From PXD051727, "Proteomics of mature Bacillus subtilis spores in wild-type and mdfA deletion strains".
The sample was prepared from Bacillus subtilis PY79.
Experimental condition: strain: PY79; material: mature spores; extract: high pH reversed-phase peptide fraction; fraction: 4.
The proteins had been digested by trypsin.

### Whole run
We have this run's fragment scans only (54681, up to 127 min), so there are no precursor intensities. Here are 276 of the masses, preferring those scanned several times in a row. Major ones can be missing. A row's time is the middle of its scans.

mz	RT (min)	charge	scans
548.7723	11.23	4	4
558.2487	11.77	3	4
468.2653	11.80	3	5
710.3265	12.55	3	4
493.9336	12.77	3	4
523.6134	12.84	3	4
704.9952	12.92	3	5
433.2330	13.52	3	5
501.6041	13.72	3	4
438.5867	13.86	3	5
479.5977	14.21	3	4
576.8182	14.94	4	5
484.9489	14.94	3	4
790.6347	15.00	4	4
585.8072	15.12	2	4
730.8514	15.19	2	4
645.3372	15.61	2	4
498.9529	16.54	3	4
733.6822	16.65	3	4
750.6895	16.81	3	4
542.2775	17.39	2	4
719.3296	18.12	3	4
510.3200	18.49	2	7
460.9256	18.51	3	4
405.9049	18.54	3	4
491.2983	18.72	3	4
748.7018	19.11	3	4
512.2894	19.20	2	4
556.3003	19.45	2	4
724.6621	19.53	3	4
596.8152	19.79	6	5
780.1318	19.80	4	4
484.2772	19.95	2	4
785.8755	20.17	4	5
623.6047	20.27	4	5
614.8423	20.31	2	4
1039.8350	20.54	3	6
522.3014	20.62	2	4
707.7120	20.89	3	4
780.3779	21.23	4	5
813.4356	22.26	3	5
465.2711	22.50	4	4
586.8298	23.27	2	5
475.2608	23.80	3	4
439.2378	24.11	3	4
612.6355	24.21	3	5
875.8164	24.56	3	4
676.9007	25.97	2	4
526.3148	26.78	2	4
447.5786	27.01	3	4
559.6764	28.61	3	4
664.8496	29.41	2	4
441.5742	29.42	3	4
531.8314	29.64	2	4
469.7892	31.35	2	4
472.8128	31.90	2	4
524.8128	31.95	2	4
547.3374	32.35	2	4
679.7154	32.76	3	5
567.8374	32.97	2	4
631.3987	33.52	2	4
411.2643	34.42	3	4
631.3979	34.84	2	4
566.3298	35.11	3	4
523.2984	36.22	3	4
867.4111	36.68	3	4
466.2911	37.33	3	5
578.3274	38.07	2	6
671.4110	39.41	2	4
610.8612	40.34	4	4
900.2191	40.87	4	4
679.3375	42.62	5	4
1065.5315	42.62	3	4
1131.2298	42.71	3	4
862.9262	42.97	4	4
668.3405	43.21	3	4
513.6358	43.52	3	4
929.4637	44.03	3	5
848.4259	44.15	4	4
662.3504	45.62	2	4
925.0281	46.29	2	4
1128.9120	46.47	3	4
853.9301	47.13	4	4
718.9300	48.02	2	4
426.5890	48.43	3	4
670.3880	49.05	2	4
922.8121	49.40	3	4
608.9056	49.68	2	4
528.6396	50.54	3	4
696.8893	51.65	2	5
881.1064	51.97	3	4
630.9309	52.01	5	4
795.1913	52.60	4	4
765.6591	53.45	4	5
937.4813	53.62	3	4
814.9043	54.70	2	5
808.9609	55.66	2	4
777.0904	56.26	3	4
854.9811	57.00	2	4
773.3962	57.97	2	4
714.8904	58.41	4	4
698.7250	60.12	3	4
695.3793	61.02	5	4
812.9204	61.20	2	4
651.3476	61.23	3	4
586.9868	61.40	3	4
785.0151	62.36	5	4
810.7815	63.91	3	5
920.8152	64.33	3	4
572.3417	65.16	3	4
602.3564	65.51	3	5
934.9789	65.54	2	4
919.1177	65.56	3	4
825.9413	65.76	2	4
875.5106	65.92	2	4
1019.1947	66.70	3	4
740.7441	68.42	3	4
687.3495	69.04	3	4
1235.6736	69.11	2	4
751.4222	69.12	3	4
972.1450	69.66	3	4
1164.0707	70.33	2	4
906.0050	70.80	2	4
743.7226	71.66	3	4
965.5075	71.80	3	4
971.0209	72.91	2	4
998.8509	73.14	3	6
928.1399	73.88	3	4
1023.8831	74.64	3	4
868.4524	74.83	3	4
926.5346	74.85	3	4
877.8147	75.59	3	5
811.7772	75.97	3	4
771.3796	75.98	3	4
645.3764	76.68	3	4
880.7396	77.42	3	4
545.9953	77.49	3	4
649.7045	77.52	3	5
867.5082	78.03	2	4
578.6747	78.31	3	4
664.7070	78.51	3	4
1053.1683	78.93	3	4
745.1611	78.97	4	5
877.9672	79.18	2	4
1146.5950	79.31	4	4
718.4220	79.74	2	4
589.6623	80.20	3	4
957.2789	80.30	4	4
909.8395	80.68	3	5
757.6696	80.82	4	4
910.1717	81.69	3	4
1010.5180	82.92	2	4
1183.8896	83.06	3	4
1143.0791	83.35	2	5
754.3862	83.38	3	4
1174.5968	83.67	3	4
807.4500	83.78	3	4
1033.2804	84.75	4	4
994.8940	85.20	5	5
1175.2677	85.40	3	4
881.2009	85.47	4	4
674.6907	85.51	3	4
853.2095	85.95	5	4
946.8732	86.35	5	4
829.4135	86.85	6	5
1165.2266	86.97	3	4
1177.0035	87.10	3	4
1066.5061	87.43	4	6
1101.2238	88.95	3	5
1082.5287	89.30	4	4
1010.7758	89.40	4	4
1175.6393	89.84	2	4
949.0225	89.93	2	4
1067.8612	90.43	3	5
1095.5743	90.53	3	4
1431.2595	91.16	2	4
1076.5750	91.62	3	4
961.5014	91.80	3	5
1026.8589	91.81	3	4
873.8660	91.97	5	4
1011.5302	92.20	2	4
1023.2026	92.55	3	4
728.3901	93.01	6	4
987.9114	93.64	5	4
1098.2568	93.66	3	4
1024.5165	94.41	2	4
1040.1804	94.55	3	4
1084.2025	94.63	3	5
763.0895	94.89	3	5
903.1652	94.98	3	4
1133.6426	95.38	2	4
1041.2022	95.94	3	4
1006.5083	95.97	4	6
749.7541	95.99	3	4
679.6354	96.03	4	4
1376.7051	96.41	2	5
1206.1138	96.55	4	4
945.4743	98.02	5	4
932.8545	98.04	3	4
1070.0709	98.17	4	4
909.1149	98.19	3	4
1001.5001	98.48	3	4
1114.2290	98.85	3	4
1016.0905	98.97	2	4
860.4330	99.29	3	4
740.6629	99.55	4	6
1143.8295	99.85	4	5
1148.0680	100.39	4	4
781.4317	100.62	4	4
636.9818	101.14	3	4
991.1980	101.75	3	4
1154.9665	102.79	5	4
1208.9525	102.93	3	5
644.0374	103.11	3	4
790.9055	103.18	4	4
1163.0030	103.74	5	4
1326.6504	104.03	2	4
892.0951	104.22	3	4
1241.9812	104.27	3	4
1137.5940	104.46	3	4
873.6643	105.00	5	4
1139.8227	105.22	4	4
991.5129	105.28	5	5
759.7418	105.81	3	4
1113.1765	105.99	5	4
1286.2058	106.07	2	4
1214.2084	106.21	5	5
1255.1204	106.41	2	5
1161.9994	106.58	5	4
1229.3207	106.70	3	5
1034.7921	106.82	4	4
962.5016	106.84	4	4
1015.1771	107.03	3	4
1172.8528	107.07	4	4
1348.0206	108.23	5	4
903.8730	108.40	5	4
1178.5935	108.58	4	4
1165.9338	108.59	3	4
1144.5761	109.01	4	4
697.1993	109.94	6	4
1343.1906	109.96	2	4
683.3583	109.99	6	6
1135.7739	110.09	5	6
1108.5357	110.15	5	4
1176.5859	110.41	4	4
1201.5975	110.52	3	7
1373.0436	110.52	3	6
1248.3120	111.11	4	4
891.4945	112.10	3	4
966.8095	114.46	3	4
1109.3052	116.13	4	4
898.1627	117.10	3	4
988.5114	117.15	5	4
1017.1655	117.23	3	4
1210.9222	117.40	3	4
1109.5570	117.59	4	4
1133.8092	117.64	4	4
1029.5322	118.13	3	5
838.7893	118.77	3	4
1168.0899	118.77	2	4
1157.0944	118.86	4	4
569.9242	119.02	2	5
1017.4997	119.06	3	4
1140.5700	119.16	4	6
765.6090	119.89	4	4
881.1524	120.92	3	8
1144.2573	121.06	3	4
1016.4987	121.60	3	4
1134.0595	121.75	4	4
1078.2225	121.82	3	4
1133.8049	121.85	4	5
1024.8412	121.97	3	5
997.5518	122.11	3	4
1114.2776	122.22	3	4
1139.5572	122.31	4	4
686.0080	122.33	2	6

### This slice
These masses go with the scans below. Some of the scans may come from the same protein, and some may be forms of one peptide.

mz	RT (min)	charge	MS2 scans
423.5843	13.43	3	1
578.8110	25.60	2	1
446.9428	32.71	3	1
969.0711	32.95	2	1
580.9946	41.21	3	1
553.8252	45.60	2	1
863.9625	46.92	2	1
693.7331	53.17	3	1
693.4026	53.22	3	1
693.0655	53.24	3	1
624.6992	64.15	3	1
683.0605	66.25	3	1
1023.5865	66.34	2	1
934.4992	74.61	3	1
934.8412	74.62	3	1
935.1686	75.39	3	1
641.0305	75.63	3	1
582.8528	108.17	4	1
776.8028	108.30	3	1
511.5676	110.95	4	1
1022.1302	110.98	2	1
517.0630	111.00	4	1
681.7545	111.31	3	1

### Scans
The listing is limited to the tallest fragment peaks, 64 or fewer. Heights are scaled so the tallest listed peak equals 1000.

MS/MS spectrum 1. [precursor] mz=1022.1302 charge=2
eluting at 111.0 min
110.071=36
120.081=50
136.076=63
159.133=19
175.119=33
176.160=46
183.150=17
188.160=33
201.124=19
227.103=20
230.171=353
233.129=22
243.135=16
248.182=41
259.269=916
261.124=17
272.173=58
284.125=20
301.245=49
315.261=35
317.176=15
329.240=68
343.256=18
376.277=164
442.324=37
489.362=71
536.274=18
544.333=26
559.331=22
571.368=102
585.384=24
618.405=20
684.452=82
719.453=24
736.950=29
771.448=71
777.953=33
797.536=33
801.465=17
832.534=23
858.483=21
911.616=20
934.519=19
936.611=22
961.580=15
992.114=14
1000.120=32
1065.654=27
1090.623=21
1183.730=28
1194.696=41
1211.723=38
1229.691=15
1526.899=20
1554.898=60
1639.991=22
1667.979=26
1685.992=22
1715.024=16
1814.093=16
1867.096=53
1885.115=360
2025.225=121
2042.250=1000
Assigned peaks:
mz,ion
376.277,y1 +K[+229.1629]
489.362,y2 +I
618.405,y3 +E
719.453,y4 +T
832.534,y5 +L
961.580,y6 +E
1090.623,y7 +E
736.950,y10^2 +IIR
801.465,y11^2 +E
1715.024,y12 +L
329.240,b1 +[+229.1629]-V
442.324,b2 +L
571.368,b3 +E
684.452,b4 +I
797.536,b5 +I
1211.723,b8 +REE
1554.898,b11 +LTE
777.953,b11^2
1667.979,b12 +I
1229.691,y8-17
936.611,b6-17
1065.654,b7-17
1194.696,b8-17
301.245,a1
1183.730,a8
1526.899,a11
1639.991,a12
230.171,tag ion
Match: [+229.1629]-VLEIIREELTEIK[+229.1629]
How sure: 0.99
Next best: nothing close
Source protein: DNA gyrase subunit A (gyrA, P05653)

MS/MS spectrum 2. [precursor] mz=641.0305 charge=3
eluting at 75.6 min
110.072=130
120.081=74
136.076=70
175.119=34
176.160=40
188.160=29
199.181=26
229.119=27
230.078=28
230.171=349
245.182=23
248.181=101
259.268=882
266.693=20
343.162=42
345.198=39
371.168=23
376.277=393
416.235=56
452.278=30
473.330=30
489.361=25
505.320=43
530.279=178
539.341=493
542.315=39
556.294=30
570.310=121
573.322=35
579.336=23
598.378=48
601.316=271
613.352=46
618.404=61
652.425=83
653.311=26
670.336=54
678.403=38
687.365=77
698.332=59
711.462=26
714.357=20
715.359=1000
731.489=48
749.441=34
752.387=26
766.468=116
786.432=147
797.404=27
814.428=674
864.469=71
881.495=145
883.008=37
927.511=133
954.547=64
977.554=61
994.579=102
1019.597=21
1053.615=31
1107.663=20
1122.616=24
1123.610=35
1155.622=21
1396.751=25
Assigned peaks:
mz,ion
376.277,y1 +K[+229.1629]
539.341,y2 +Y
652.425,y3 +L
766.468,y4 +N
881.495,y5 +N[+0.9840]
994.579,y6 +L
1107.663,y7 +I
345.198,b1 +[+229.1629]-D
416.235,b2 +A
530.279,b3 +N
601.316,b4 +A
715.359,b5 +N
814.428,b6 +V
927.511,b7 +I
1155.622,b9 +LN[+0.9840]
749.441,y4-17
864.469,y5-17
977.554,y6-17
698.332,b5-17
797.404,b6-17
573.322,a4
687.365,a5
786.432,a6
229.119,int(LN[+0.9840])
230.078,int(N[+0.9840]N)
343.162,int(LN[+0.9840]N)
371.168,int(ANAN)
136.076,immonium Y
230.171,tag ion
Match: [+229.1629]-DANANVILN[+0.9840]NLYK[+229.1629]
How sure: 0.99
Next best: nothing close
Source protein: DNA gyrase subunit A (gyrA, P05653)

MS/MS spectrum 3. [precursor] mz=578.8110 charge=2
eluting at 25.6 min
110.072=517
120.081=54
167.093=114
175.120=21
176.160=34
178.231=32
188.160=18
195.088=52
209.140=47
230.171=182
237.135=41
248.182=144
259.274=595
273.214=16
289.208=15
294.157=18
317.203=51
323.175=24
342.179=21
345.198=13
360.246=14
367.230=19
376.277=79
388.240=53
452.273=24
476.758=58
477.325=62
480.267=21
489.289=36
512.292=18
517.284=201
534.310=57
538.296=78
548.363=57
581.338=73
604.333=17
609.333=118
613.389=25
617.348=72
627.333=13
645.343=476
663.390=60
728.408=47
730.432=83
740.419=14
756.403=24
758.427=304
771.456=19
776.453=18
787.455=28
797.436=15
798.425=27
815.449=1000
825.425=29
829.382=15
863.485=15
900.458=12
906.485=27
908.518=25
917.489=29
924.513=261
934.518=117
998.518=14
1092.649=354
Assigned peaks:
mz,ion
342.179,y3 +HVS
317.203,b1 +[+229.1629]-S
388.240,b2 +A
517.284,b3 +E
645.343,b4 +Q
758.427,b5 +L
815.449,b6 +G
476.758,b7^2 +H
627.333,b4-18
740.419,b5-18
797.436,b6-18
798.425,b6-17
289.208,a1
360.246,a2
489.289,a3
617.348,a4
730.432,a5
787.455,a6
167.093,int(GH-28)
195.088,int(GH)
209.140,int(HV-28)
237.135,int(HV)
294.157,int(GHV)
110.072,immonium H
230.171,tag ion
Match: [+229.1629]-SAEQLGHVS
How sure: 0.99
Next best: nothing close
Source protein: Lichenan-specific phosphotransferase enzyme IIB component (licB, P46318)

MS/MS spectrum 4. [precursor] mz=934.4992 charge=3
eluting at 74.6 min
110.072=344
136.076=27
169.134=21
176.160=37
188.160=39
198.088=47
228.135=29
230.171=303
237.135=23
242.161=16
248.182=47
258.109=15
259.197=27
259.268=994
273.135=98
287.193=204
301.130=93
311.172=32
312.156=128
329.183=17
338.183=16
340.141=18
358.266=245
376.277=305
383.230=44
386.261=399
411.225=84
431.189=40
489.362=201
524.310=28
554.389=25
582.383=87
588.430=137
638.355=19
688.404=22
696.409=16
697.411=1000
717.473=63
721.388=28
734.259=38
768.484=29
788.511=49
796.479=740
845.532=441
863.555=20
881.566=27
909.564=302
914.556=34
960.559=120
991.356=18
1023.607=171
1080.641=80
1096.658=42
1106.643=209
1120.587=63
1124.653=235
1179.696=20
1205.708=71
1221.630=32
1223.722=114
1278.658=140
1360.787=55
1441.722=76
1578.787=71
Assigned peaks:
mz,ion
376.277,y1 +K[+229.1629]
489.362,y2 +L
588.430,y3 +V
717.473,y4 +E
788.511,y5 +A
845.532,y6 +G
960.559,y7 +N[+0.9840]
1120.587,y8 +C[+57.0215]
1221.630,y9 +T
1278.658,y10 +G
1441.722,y11 +Y
1578.787,y12 +H
287.193,b1 +[+229.1629]-G
386.261,b2 +V
582.383,b4 +PV
697.411,b5 +D
796.479,b6 +V
909.564,b7 +I
1023.607,b8 +N
1124.653,b9 +T
1223.722,b10 +V
1360.787,b11 +H
1106.643,b9-18
1205.708,b10-18
259.197,a1
358.266,a2
554.389,a4
768.484,a6
881.566,a7
1096.658,a9
228.135,int(IN)
237.135,int(VH)
258.109,int(GAE)
273.135,int(HY-28)
301.130,int(HY)
311.172,int(INT-18)
312.156,int(PVD)
329.183,int(INT)
338.183,int(TVH)
411.225,int(VPVD)
524.310,int(PVDVI)
638.355,int(PVDVIN)
110.072,immonium H
136.076,immonium Y
230.171,tag ion
Match: [+229.1629]-GVPVDVINTVHYGTC[+57.0215]N[+0.9840]GAEVLK[+229.1629]
How sure: 0.99
Next best: nothing close
Source protein: Lichenan-specific phosphotransferase enzyme IIB component (licB, P46318)

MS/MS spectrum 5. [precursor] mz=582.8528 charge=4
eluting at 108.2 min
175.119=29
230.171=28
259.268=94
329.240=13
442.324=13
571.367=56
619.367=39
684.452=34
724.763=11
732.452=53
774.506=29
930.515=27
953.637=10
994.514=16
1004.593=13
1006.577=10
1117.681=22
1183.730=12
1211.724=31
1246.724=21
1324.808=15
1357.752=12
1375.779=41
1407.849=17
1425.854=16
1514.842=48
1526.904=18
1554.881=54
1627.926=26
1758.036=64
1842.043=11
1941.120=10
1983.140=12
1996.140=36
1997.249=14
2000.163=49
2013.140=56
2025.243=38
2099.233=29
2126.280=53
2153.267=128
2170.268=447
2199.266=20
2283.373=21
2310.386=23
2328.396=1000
Compared with scan 1, the neutral mass is about 285.14 Da heavier. Recurring here: scan 1's b1, b2, b3, b4 and b8. Moved by the same mass: that scan's y2 to 774.506 (y4 here), y4 to 1004.593 (y6 here), y5 to 1117.681 (y7 here), y6 to 1246.724 (y8 here), y7 to 1375.779 (y9 here).
Assigned peaks:
mz,ion
175.119,y1 +R
774.506,y4 +IK[+229.1629]E
1004.593,y6 +TE
1117.681,y7 +L
1246.724,y8 +E
1375.779,y9 +E
1758.036,y12 +IIR
2000.163,y14 +LE
329.240,b1 +[+229.1629]-V
442.324,b2 +L
571.367,b3 +E
684.452,b4 +I
953.637,b6 +IR
1211.724,b8 +EE
1324.808,b9 +L
1425.854,b10 +T
2025.243,b13 +EIK[+229.1629]
1357.752,y9-18
1514.842,y10-17
1627.926,y11-17
1983.140,y14-17
1407.849,b10-18
1183.730,a8
1997.249,a13
2328.396,p
230.171,tag ion
Match: [+229.1629]-VLEIIREELTEIK[+229.1629]ER
How sure: 0.99
Next best: nothing close
Source protein: DNA gyrase subunit A (gyrA, P05653)

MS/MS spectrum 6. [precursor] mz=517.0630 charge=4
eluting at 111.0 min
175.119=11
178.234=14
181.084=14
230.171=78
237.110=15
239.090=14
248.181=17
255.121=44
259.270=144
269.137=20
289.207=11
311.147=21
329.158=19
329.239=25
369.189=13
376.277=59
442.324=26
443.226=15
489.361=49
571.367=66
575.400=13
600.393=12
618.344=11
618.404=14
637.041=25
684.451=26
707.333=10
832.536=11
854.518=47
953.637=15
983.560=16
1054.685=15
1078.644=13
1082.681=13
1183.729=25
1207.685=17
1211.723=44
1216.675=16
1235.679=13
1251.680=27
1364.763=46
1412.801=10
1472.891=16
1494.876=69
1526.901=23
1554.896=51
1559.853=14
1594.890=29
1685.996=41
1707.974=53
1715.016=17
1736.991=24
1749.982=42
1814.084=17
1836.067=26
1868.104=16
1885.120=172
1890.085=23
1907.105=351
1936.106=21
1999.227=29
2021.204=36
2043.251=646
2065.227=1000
Assigned peaks:
mz,ion
376.277,y1 +K[+229.1629]
489.361,y2 +I
854.518,y5 +LTE[+21.9819]
983.560,y6 +E
1494.876,y10
1736.991,y12 +LE
329.239,b1 +[+229.1629]-V
442.324,b2 +L
571.367,b3 +E
684.451,b4 +I
953.637,b6 +IR
1082.681,b7 +E
1211.723,b8 +E
1251.680,y8-17
1364.763,y9-17
1559.853,b11-17
1054.685,a7
1183.729,a8
2065.227,p
230.171,tag ion
Match: [+229.1629]-VLEIIREELTEIK[+229.1629] and a sodium ion in place of a proton (+21.982 Da), position not fixed by the fragments
How sure: 0.40
Next best: nothing close
Source protein: DNA gyrase subunit A (gyrA, P05653), if the peptide is right

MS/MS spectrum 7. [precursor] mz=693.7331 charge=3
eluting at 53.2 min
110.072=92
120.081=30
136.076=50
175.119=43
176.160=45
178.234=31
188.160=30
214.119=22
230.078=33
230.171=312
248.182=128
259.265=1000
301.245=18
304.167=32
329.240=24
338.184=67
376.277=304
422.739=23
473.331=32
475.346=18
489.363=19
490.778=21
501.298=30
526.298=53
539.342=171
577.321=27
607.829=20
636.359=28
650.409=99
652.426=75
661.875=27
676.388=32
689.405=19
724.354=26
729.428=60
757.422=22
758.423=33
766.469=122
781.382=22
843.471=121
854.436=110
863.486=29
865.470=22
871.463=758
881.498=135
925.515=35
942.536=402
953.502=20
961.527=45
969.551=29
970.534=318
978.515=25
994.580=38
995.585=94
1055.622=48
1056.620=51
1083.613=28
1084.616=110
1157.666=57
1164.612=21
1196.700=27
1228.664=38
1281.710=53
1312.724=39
Assigned peaks:
mz,ion
376.277,y1 +K[+229.1629]
539.342,y2 +Y
652.426,y3 +L
766.469,y4 +N
881.498,y5 +N[+0.9840]
994.580,y6 +L
501.298,b2 +[+229.1629]-RD
757.422,b5 +ANA
871.463,b6 +N
970.534,b7 +V
1083.613,b8 +I
1196.700,b9 +L
854.436,b6-17
953.502,b7-17
729.428,a5
843.471,a6
942.536,a7
1055.622,a8
136.076,immonium Y
230.171,tag ion
758.423,b5 13C
995.585,y6 13C
1056.620,a8 13C
1084.616,b8 13C
Match: [+229.1629]-RDANANVILN[+0.9840]NLYK[+229.1629] selected as M+2
How sure: 0.90
Next best: nothing close
Source protein: DNA gyrase subunit A (gyrA, P05653)

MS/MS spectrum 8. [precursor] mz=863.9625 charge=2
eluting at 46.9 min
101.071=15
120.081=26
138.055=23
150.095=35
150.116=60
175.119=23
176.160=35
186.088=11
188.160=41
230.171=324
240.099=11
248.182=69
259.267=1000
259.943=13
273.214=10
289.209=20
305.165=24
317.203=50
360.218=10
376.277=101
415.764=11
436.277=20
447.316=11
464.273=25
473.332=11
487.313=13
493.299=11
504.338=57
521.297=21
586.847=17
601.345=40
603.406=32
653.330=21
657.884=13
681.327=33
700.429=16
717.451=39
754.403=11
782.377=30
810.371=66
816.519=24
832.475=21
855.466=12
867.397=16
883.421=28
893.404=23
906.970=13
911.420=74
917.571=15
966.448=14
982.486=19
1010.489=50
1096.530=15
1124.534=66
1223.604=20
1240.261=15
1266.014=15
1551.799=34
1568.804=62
Assigned peaks:
mz,ion
376.277,y1 +K[+229.1629]
504.338,y2 +Q
603.406,y3 +V
717.451,y4 +N
816.519,y5 +V
917.571,y6 +T
317.203,b1 +[+229.1629]-S
464.273,b2 +F
521.297,b3 +G
681.327,b4 +C[+57.0215]
810.371,b5 +E
911.420,b6 +T
1010.489,b7 +V
1124.534,b8 +N
1223.604,b9 +V
487.313,y2-17
700.429,y4-17
893.404,b6-18
289.209,a1
436.277,a2
493.299,a3
653.330,a4
782.377,a5
883.421,a6
1096.530,a8
101.071,immonium Q
120.081,immonium F
230.171,tag ion
Match: [+229.1629]-SFGC[+57.0215]ETVNVQK[+229.1629]
How sure: 0.99
Next best: nothing close
Source protein: Glutathione-independent formaldehyde dehydrogenase (yycR, Q45604)

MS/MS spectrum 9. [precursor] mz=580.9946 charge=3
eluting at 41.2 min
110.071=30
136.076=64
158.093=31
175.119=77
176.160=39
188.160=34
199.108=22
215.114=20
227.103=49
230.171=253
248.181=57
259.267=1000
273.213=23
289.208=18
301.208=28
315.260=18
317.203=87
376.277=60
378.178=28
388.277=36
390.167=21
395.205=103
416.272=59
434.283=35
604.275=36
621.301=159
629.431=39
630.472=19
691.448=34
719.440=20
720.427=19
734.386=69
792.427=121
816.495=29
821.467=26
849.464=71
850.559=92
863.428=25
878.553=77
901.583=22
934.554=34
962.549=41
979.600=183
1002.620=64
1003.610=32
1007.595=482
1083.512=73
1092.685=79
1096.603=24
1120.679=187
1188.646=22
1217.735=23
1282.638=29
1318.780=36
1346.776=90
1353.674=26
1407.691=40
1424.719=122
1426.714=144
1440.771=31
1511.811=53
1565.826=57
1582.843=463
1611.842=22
Assigned peaks:
mz,ion
175.119,y1 +R
395.205,y3 +YG
621.301,y5 +PE
734.386,y6 +I
863.428,y7 +E
1083.512,y9 +GY
1440.771,y10 +K[+229.1629]
301.208,b1 +[+229.1629]-A
878.553,b4 +K[+229.1629]GY
1007.595,b5 +E
1120.679,b6 +I
1217.735,b7 +P
1346.776,b8 +E
158.093,y1-17
215.114,y2-17
378.178,y3-17
604.275,y5-17
273.213,a1
630.472,a2
850.559,a4
979.600,a5
1092.685,a6
1318.780,a8
390.167,int(PEY)
136.076,immonium Y
230.171,tag ion
Match: [+229.1629]-AK[+229.1629]GYEIPEYGR
How sure: 0.99
Next best: nothing close
Source protein: DNA gyrase subunit A (gyrA, P05653)

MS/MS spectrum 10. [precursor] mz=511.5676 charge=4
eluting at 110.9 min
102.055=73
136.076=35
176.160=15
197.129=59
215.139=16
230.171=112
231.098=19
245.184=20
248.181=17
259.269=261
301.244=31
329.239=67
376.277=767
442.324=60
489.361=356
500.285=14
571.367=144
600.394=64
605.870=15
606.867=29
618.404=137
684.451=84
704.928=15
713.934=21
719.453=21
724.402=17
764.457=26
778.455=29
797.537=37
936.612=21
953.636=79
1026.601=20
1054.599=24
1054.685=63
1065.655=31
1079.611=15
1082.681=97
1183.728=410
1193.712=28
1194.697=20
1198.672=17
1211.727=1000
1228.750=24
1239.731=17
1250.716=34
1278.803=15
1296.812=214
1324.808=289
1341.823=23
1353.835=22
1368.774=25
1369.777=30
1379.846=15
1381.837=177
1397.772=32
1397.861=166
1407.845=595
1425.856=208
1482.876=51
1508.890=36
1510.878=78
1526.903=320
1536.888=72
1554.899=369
Same neutral mass as scan 1, in a different charge state and at about the same time. Shared peaks include that scan's b4, b5, b8, b11, y1, y2, y3 and y4.
Assigned peaks:
mz,ion
376.277,y1 +K[+229.1629]
489.361,y2 +I
245.184,y2^2
618.404,y3 +E
719.453,y4 +T
329.239,b1 +[+229.1629]-V
442.324,b2 +L
571.367,b3 +E
684.451,b4 +I
797.537,b5 +I
953.636,b6 +R
1082.681,b7 +E
1211.727,b8 +E
1324.808,b9 +L
1425.856,b10 +T
1554.899,b11 +E
600.394,y3-18
936.612,b6-17
1065.655,b7-17
1193.712,b8-18
1194.697,b8-17
1407.845,b10-18
1536.888,b11-18
301.244,a1
1054.685,a7
1183.728,a8
1296.812,a9
1397.861,a10
1526.903,a11
197.129,int(LT-18)
215.139,int(LT)
231.098,int(TE)
102.055,immonium E
230.171,tag ion
Match: [+229.1629]-VLEIIREELTEIK[+229.1629]
How sure: 0.99
Next best: nothing close
Source protein: DNA gyrase subunit A (gyrA, P05653)

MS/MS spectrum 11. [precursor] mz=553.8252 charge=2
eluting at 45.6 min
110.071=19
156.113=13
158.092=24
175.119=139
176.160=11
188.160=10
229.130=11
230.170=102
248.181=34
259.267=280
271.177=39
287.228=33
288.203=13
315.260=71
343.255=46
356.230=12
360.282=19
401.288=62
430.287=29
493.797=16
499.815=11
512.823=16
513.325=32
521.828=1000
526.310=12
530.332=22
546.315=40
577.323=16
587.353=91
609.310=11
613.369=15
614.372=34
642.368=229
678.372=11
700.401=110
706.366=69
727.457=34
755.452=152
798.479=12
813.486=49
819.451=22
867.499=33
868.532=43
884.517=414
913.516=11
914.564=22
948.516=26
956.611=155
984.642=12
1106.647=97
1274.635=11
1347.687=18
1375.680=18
Assigned peaks:
mz,ion
175.119,y1 +R
288.203,y2 +L
401.288,y3 +I
530.332,y4 +E
343.255,b1 +[+229.1629]-I
430.287,b2 +S
577.323,b3 +M[+15.9949]
706.366,b4 +E
819.451,b5 +I
158.092,y1-17
271.177,y2-17
613.369,y5-64
700.401,y6-64
513.325,b3-64
642.368,b4-64
755.452,b5-64
868.532,b6-64
315.260,a1
678.372,a4
521.828,p-64^2
1106.647,p
230.170,tag ion
Match: [+229.1629]-ISM[+15.9949]EILR
How sure: 0.90
Next best: nothing close
Source protein: DNA gyrase subunit A (gyrA, P05653) (or a close relative)

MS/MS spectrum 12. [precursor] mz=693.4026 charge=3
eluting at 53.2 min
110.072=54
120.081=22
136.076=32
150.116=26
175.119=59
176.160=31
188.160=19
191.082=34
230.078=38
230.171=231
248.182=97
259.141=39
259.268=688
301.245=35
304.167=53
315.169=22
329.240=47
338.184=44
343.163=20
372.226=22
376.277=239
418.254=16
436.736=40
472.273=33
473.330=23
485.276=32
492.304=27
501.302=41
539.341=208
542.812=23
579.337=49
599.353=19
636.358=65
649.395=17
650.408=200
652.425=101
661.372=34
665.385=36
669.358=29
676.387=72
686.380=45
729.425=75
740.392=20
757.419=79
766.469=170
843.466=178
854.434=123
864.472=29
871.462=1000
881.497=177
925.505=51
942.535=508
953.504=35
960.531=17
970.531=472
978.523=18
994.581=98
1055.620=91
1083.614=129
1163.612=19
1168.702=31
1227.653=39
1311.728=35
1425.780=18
Assigned peaks:
mz,ion
376.277,y1 +K[+229.1629]
539.341,y2 +Y
652.425,y3 +L
766.469,y4 +N
881.497,y5 +N[+0.9840]
994.581,y6 +L
501.302,b2 +[+229.1629]-RD
686.380,b4 +AN
757.419,b5 +A
871.462,b6 +N
970.531,b7 +V
1083.614,b8 +I
1311.728,b10 +LN[+0.9840]
1425.780,b11 +N
864.472,y5-17
669.358,b4-17
740.392,b5-17
854.434,b6-17
953.504,b7-17
729.425,a5
843.466,a6
942.535,a7
1055.620,a8
230.078,int(N[+0.9840]N)
343.163,int(LN[+0.9840]N)
136.076,immonium Y
230.171,tag ion
Match: [+229.1629]-RDANANVILN[+0.9840]NLYK[+229.1629] selected as M+1
How sure: 0.90
Next best: nothing close
Source protein: DNA gyrase subunit A (gyrA, P05653)

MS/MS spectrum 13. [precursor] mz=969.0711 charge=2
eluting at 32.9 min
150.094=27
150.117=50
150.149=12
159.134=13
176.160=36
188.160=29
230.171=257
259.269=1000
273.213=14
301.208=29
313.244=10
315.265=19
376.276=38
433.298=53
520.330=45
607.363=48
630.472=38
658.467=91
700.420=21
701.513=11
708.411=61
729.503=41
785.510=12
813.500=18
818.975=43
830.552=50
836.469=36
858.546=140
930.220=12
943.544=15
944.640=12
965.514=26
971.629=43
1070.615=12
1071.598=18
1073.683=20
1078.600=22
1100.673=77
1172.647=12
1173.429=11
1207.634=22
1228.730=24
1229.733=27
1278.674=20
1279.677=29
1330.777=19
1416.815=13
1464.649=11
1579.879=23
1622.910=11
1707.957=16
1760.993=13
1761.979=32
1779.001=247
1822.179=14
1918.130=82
Assigned peaks:
mz,ion
376.276,y1 +K[+229.1629]
433.298,y2 +G
520.330,y3 +S
607.363,y4 +S
708.411,y5 +T
836.469,y6 +Q
965.514,y7 +E
1078.600,y8 +I
1207.634,y9 +E
1278.674,y10 +A
301.208,b1 +[+229.1629]-A
658.467,b2 +K[+229.1629]
729.503,b3 +A
858.546,b4 +E
971.629,b5 +I
1100.673,b6 +E
1228.730,b7 +Q
1416.815,b9 +TS
273.213,a1
630.472,a2
701.513,a3
830.552,a4
230.171,tag ion
1229.733,b7 13C
1279.677,y10 13C
Match: [+229.1629]-AK[+229.1629]AEIEQTSSGK[+229.1629] selected as M+1
How sure: 0.90
Next best: nothing close

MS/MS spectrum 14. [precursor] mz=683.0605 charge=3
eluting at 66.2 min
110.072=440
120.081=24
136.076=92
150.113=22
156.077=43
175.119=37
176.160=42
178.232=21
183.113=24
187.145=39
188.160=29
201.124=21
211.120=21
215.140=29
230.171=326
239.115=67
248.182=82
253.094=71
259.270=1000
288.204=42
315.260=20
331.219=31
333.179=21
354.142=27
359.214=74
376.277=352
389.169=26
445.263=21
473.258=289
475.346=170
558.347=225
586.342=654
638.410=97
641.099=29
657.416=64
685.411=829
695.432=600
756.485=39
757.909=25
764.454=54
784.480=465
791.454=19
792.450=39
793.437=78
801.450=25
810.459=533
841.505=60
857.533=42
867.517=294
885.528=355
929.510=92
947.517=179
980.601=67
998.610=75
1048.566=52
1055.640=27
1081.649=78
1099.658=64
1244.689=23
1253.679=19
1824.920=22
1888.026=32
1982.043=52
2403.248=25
Assigned peaks:
mz,ion
376.277,y1 +K[+229.1629]
475.346,y2 +V
638.410,y3 +Y
695.432,y4 +G
810.459,y5 +N[+0.9840]
947.517,y6 +H
1048.566,y7 +T
359.214,b1 +[+229.1629]-E
473.258,b2 +N
586.342,b3 +I
685.411,b4 +V
784.480,b5 +V
885.528,b6 +T
998.610,b7 +L
1099.658,b8 +T
793.437,y5-17
1244.689,y9-18
867.517,b6-18
980.601,b7-18
1081.649,b8-18
331.219,a1
445.263,a2
558.347,a3
657.416,a4
756.485,a5
857.533,a6
183.113,int(VT-18)
187.145,int(TL-28)
201.124,int(VT)
211.120,int(TH-28)
215.140,int(TL)
239.115,int(TH)
253.094,int(HN[+0.9840])
354.142,int(THN[+0.9840])
110.072,immonium H
136.076,immonium Y
230.171,tag ion
Match: [+229.1629]-ENIVVTLTHN[+0.9840]GYVK[+229.1629] selected as M+1
How sure: 0.90
Next best: nothing close
Source protein: DNA gyrase subunit A (gyrA, P05653)

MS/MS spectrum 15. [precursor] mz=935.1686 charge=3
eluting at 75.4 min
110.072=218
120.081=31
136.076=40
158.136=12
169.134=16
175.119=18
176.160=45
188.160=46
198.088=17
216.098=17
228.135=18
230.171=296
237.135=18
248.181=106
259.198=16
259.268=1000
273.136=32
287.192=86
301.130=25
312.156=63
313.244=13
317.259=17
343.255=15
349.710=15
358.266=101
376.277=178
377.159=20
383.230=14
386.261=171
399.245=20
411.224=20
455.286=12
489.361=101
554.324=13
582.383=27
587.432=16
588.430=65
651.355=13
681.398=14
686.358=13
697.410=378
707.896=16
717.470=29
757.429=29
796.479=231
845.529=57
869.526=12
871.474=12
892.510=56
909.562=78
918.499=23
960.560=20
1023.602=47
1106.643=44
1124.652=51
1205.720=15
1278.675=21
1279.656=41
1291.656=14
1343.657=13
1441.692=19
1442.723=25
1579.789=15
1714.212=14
Assigned peaks:
mz,ion
376.277,y1 +K[+229.1629]
489.361,y2 +L
588.430,y3 +V
717.470,y4 +E
845.529,y6 +GA
960.560,y7 +N[+0.9840]
287.192,b1 +[+229.1629]-G
386.261,b2 +V
582.383,b4 +PV
697.410,b5 +D
796.479,b6 +V
909.562,b7 +I
1023.602,b8 +N
1124.652,b9 +T
1106.643,b9-18
1205.720,b10-18
259.198,a1
358.266,a2
198.088,int(NT-18)
216.098,int(NT)
228.135,int(IN)
237.135,int(VH)
273.136,int(HY-28)
301.130,int(HY)
312.156,int(PVD)
411.224,int(VPVD)
110.072,immonium H
136.076,immonium Y
230.171,tag ion
Match: [+229.1629]-GVPVDVINTVHYGTC[+57.0215]N[+0.9840]GAEVLK[+229.1629] selected as M+2
How sure: 0.90
Next best: nothing close
Source protein: Lichenan-specific phosphotransferase enzyme IIB component (licB, P46318)

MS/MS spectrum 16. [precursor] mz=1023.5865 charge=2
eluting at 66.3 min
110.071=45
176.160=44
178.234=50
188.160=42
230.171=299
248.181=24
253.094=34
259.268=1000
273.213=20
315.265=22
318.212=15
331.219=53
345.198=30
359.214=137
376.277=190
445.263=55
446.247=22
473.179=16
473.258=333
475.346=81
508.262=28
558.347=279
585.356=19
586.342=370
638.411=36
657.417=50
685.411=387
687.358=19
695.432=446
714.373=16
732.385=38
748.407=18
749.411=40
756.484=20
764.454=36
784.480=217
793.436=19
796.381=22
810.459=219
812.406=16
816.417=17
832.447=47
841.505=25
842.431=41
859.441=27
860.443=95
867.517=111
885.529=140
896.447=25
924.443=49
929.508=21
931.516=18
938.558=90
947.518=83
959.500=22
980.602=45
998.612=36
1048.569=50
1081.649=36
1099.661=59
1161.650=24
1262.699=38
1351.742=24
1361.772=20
Assigned peaks:
mz,ion
376.277,y1 +K[+229.1629]
475.346,y2 +V
638.411,y3 +Y
695.432,y4 +G
810.459,y5 +N[+0.9840]
947.518,y6 +H
1048.569,y7 +T
1161.650,y8 +L
1262.699,y9 +T
1361.772,y10 +V
359.214,b1 +[+229.1629]-E
473.258,b2 +N
586.342,b3 +I
685.411,b4 +V
784.480,b5 +V
885.529,b6 +T
998.612,b7 +L
1099.661,b8 +T
1351.742,b10 +HN[+0.9840]
793.436,y5-17
867.517,b6-18
980.602,b7-18
1081.649,b8-18
331.219,a1
445.263,a2
558.347,a3
657.417,a4
756.484,a5
253.094,int(HN[+0.9840])
473.179,int(HN[+0.9840]GY)
110.071,immonium H
230.171,tag ion
Match: [+229.1629]-ENIVVTLTHN[+0.9840]GYVK[+229.1629]
How sure: 0.99
Next best: nothing close
Source protein: DNA gyrase subunit A (gyrA, P05653)

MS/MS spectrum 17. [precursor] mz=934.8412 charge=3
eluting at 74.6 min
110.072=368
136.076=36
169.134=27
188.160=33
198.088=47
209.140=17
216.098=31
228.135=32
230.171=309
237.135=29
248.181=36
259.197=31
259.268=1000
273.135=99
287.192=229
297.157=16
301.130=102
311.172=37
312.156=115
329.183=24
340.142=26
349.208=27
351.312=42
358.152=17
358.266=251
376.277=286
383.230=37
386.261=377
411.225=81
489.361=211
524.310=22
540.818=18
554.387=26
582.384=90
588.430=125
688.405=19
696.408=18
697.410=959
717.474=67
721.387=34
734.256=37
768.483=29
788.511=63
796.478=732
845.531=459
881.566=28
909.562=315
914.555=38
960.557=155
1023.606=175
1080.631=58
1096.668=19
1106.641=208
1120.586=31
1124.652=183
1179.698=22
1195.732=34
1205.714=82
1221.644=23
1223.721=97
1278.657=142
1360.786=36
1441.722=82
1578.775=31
Assigned peaks:
mz,ion
376.277,y1 +K[+229.1629]
489.361,y2 +L
588.430,y3 +V
717.474,y4 +E
788.511,y5 +A
845.531,y6 +G
960.557,y7 +N[+0.9840]
1120.586,y8 +C[+57.0215]
1221.644,y9 +T
1278.657,y10 +G
1441.722,y11 +Y
1578.775,y12 +H
287.192,b1 +[+229.1629]-G
386.261,b2 +V
582.384,b4 +PV
697.410,b5 +D
796.478,b6 +V
909.562,b7 +I
1023.606,b8 +N
1124.652,b9 +T
1223.721,b10 +V
1360.786,b11 +H
1106.641,b9-18
1205.714,b10-18
259.197,a1
358.266,a2
554.387,a4
768.483,a6
881.566,a7
1195.732,a10
198.088,int(NT-18)
209.140,int(VH-28)
216.098,int(NT)
228.135,int(IN)
237.135,int(VH)
273.135,int(HY-28)
301.130,int(HY)
311.172,int(INT-18)
312.156,int(PVD)
329.183,int(INT)
358.152,int(HYG)
411.225,int(VPVD)
524.310,int(PVDVI)
110.072,immonium H
136.076,immonium Y
230.171,tag ion
Match: [+229.1629]-GVPVDVINTVHYGTC[+57.0215]N[+0.9840]GAEVLK[+229.1629] selected as M+1
How sure: 0.90
Next best: nothing close
Source protein: Lichenan-specific phosphotransferase enzyme IIB component (licB, P46318)

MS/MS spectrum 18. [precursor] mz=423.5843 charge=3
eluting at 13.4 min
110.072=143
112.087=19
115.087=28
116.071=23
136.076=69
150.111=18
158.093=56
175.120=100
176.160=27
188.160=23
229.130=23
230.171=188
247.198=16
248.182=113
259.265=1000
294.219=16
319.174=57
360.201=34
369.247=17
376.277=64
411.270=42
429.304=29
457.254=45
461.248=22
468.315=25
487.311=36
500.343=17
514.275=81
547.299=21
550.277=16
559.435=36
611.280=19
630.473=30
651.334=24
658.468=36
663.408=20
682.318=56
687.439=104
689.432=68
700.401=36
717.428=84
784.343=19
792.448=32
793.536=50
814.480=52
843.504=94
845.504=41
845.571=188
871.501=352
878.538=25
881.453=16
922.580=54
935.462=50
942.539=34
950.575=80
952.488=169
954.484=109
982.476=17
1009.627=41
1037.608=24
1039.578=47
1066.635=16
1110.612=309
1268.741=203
Assigned peaks:
mz,ion
175.120,y1 +R
319.174,y3 +SG
611.280,y5 +YE
682.318,y6 +A
294.219,b1^2 +[+229.1629]-K[+229.1629]
658.468,b2 +A
411.270,b3^2 +Y
950.575,b4 +E
1037.608,b5 +S
158.093,y1-17
559.435,a1
630.473,a2
793.536,a3
922.580,a4
1268.741,p
112.087,immonium R-17
136.076,immonium Y
230.171,tag ion
Match: [+229.1629]-K[+229.1629]AYESGR
How sure: 0.90
Next best: nothing close
Source protein: DNA gyrase subunit A (gyrA, P05653)

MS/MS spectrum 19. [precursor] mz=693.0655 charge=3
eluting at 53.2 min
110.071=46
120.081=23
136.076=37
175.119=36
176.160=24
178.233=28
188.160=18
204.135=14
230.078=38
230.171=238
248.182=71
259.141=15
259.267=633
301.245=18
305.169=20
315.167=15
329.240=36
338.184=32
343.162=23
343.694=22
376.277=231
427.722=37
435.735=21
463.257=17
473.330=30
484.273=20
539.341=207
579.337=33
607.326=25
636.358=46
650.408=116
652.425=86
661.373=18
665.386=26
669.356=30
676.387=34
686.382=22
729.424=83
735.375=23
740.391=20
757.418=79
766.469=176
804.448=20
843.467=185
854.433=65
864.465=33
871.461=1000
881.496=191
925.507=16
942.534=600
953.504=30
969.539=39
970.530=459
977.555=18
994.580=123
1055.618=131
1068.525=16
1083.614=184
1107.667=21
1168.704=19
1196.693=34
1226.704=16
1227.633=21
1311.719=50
Compared with scan 2, this peptide measures about 156.11 Da heavier. The peaks in common include scan 2's y1, y2, y3, y4, y5, y6 and y7. Moved by the same mass: that scan's b3 to 686.382 (b4 here), b4 to 757.418 (b5 here), b5 to 871.461 (b6 here), b6 to 970.530 (b7 here), b7 to 1083.614 (b8 here).
Assigned peaks:
mz,ion
376.277,y1 +K[+229.1629]
539.341,y2 +Y
652.425,y3 +L
766.469,y4 +N
881.496,y5 +N[+0.9840]
994.580,y6 +L
1107.667,y7 +I
686.382,b4
343.694,b4^2
757.418,b5 +A
871.461,b6 +N
970.530,b7 +V
1083.614,b8 +I
1196.693,b9 +L
1311.719,b10 +N[+0.9840]
864.465,y5-17
977.555,y6-17
484.273,b2-17
669.356,b4-17
740.391,b5-17
854.433,b6-17
427.722,b6-17^2
953.504,b7-17
729.424,a5
843.467,a6
942.534,a7
1055.618,a8
1168.704,a9
230.078,int(N[+0.9840]N)
343.162,int(LN[+0.9840]N)
136.076,immonium Y
230.171,tag ion
Match: [+229.1629]-RDANANVILN[+0.9840]NLYK[+229.1629]
How sure: 0.99
Next best: nothing close
Source protein: DNA gyrase subunit A (gyrA, P05653)

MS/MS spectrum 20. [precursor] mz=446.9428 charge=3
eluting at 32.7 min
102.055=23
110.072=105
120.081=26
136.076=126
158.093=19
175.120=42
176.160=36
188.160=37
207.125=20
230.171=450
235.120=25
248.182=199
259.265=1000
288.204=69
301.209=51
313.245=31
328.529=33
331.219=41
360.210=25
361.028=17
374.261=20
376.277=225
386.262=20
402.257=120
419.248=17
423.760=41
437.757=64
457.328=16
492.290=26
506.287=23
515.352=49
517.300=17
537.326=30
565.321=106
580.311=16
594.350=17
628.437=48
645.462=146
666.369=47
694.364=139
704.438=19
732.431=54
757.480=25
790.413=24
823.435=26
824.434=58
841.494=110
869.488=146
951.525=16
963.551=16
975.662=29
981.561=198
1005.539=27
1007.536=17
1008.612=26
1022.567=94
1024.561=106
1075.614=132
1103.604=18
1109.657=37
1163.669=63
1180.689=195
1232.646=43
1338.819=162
Assigned peaks:
mz,ion
376.277,y1 +K[+229.1629]
645.462,y3 +LR
1008.612,y6 +AYE
331.219,b1 +[+229.1629]-T
402.257,b2 +A
565.321,b3 +Y
694.364,b4 +E
963.551,b6 +LR
515.352,y2-17
628.437,y3-17
757.480,y4-17
374.261,a2
537.326,a3
666.369,a4
1338.819,p
102.055,immonium E
136.076,immonium Y
230.171,tag ion
Match: [+229.1629]-TAYELRK[+229.1629]
How sure: 0.98
Next best: nothing close
Source protein: DNA gyrase subunit A (gyrA, P05653)

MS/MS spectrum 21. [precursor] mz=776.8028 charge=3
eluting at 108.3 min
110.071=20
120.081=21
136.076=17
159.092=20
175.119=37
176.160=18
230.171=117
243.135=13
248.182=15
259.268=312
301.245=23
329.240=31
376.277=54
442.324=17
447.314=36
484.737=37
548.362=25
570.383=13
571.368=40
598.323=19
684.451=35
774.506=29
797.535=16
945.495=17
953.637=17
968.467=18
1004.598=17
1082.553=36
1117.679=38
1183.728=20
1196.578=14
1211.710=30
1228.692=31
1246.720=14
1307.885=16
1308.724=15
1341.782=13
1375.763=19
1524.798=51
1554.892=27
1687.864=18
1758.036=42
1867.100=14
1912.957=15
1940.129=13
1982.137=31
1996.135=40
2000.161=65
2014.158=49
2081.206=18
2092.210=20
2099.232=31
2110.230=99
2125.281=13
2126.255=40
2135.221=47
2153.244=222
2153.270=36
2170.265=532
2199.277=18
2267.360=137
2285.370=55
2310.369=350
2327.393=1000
Same neutral mass as scan 5, in a different charge state and at about the same time. Recurring here: scan 5's y1, y4, y6, y7, y8, y9, y12 and y14.
Assigned peaks:
mz,ion
175.119,y1 +R
774.506,y4 +IK[+229.1629]E
1004.598,y6 +TE
1117.679,y7 +L
1246.720,y8 +E
1375.763,y9 +E
1758.036,y12 +IIR
2000.161,y14 +LE
329.240,b1 +[+229.1629]-V
442.324,b2 +L
571.368,b3 +E
684.451,b4 +I
797.535,b5 +I
953.637,b6 +R
1554.892,b11
1982.137,y14-18
301.245,a1
230.171,tag ion
Match: [+229.1629]-VLEIIREELTEIK[+229.1629]ER
How sure: 0.90
Next best: nothing close
Source protein: DNA gyrase subunit A (gyrA, P05653)

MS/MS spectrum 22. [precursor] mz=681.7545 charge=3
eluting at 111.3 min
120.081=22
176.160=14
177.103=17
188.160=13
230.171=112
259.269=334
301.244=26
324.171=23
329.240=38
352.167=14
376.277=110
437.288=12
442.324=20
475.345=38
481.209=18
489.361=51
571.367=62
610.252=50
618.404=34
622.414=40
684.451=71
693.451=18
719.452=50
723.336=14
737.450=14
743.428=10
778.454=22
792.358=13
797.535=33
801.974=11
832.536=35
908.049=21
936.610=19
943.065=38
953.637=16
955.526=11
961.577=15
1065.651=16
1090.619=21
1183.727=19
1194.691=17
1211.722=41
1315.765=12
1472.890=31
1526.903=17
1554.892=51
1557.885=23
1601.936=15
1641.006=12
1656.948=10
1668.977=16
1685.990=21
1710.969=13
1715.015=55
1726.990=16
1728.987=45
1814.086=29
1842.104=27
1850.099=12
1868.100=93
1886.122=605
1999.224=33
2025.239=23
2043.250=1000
Same neutral mass as scan 10, at another charge and at about the same time. Recurring here: that scan's b5, b6, b8, b11, y1, y2, y3 and y4.
Assigned peaks:
mz,ion
376.277,y1 +K[+229.1629]
489.361,y2 +I
618.404,y3 +E
719.452,y4 +T
832.536,y5 +L
961.577,y6 +E
1090.619,y7 +E
1472.890,y10 +IIR
1601.936,y11 +E
1715.015,y12 +L
329.240,b1 +[+229.1629]-V
442.324,b2 +L
571.367,b3 +E
684.451,b4 +I
797.535,b5 +I
953.637,b6 +R
1211.722,b8 +EE
1554.892,b11 +LTE
936.610,b6-17
1065.651,b7-17
1194.691,b8-17
301.244,a1
1183.727,a8
1526.903,a11
2043.250,p
230.171,tag ion
Match: [+229.1629]-VLEIIREELTEIK[+229.1629]
How sure: 0.99
Next best: nothing close
Source protein: DNA gyrase subunit A (gyrA, P05653)

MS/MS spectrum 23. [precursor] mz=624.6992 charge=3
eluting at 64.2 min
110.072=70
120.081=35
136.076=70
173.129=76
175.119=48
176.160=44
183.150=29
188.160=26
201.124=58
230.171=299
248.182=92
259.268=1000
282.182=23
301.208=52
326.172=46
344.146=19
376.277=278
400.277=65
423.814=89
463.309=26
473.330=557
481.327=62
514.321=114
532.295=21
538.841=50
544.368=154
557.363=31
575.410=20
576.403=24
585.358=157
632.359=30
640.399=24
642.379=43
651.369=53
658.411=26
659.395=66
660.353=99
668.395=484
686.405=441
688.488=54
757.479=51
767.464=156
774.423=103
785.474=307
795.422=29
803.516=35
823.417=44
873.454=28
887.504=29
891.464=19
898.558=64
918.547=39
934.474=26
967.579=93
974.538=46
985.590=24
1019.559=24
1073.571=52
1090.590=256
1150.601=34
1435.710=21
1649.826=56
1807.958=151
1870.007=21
Assigned peaks:
mz,ion
376.277,y1 +K[+229.1629]
473.330,y2 +P
544.368,y3 +A
659.395,y4 +D
774.423,y5 +D
887.504,y6 +L
974.538,y7 +S
301.208,b1 +[+229.1629]-A
400.277,b2 +V
514.321,b3 +N
585.358,b4 +A
686.405,b5 +T
785.474,b6 +V
898.558,b7 +I
985.590,b8 +S
668.395,b5-18
767.464,b6-18
967.579,b8-18
557.363,a4
658.411,a5
757.479,a6
173.129,int(TV-28)
201.124,int(TV)
344.146,int(LDD)
230.171,tag ion
Match: [+229.1629]-AVNATVISLDDAPK[+229.1629]
How sure: 0.99
Next best: nothing close
Source protein: Glutathione-independent formaldehyde dehydrogenase (yycR, Q45604)

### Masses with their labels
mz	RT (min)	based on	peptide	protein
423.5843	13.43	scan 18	[+229.1629]-K[+229.1629]AYESGR	gyrA
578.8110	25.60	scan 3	[+229.1629]-SAEQLGHVS	licB
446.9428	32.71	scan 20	[+229.1629]-TAYELRK[+229.1629]	gyrA
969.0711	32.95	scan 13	[+229.1629]-AK[+229.1629]AEIEQTSSGK[+229.1629] selected as M+1	-
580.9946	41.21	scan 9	[+229.1629]-AK[+229.1629]GYEIPEYGR	gyrA
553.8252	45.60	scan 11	[+229.1629]-ISM[+15.9949]EILR	gyrA (or a close relative)
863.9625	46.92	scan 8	[+229.1629]-SFGC[+57.0215]ETVNVQK[+229.1629]	yycR
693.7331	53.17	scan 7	[+229.1629]-RDANANVILN[+0.9840]NLYK[+229.1629] selected as M+2	gyrA
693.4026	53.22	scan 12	[+229.1629]-RDANANVILN[+0.9840]NLYK[+229.1629] selected as M+1	gyrA
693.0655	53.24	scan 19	[+229.1629]-RDANANVILN[+0.9840]NLYK[+229.1629]	gyrA
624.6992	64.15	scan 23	[+229.1629]-AVNATVISLDDAPK[+229.1629]	yycR
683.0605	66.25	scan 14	[+229.1629]-ENIVVTLTHN[+0.9840]GYVK[+229.1629] selected as M+1	gyrA
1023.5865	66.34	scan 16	[+229.1629]-ENIVVTLTHN[+0.9840]GYVK[+229.1629]	gyrA
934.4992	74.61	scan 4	[+229.1629]-GVPVDVINTVHYGTC[+57.0215]N[+0.9840]GAEVLK[+229.1629]	licB
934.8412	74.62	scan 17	[+229.1629]-GVPVDVINTVHYGTC[+57.0215]N[+0.9840]GAEVLK[+229.1629] selected as M+1	licB
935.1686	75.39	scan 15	[+229.1629]-GVPVDVINTVHYGTC[+57.0215]N[+0.9840]GAEVLK[+229.1629] selected as M+2	licB
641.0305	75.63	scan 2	[+229.1629]-DANANVILN[+0.9840]NLYK[+229.1629]	gyrA
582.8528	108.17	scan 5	[+229.1629]-VLEIIREELTEIK[+229.1629]ER	gyrA
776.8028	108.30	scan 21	[+229.1629]-VLEIIREELTEIK[+229.1629]ER	gyrA
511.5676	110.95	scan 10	[+229.1629]-VLEIIREELTEIK[+229.1629]	gyrA
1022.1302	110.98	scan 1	[+229.1629]-VLEIIREELTEIK[+229.1629]	gyrA
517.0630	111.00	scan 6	[+229.1629]-VLEIIREELTEIK[+229.1629] with a sodium ion in place of a proton (+21.982 Da) (unlocalised) (only a guess)	gyrA, if the peptide is right
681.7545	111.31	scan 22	[+229.1629]-VLEIIREELTEIK[+229.1629]	gyrA

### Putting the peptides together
- Scans 1, 2, 5, 7, 9, 10, 11, 12, 14, 16, 18, 19, 20, 21 and 22: 9 peptides of DNA gyrase subunit A (gyrA, P05653). These scans cover residues 131-137, 232-238, 309-322, 366-372, 464-478, 504-517 and 569-579 of its 821 residues. 1 of the peptides could also come from a close relative. Scan 6 may belong here too.
- Scans 3, 4, 15 and 17: 2 peptides of Lichenan-specific phosphotransferase enzyme IIB component (licB, P46318). These scans cover residues 72-102 of its 102 residues.
- Scans 8 and 23: 2 peptides of Glutathione-independent formaldehyde dehydrogenase (yycR, Q45604). These scans cover residues 243-253 and 373-386 of its 408 residues.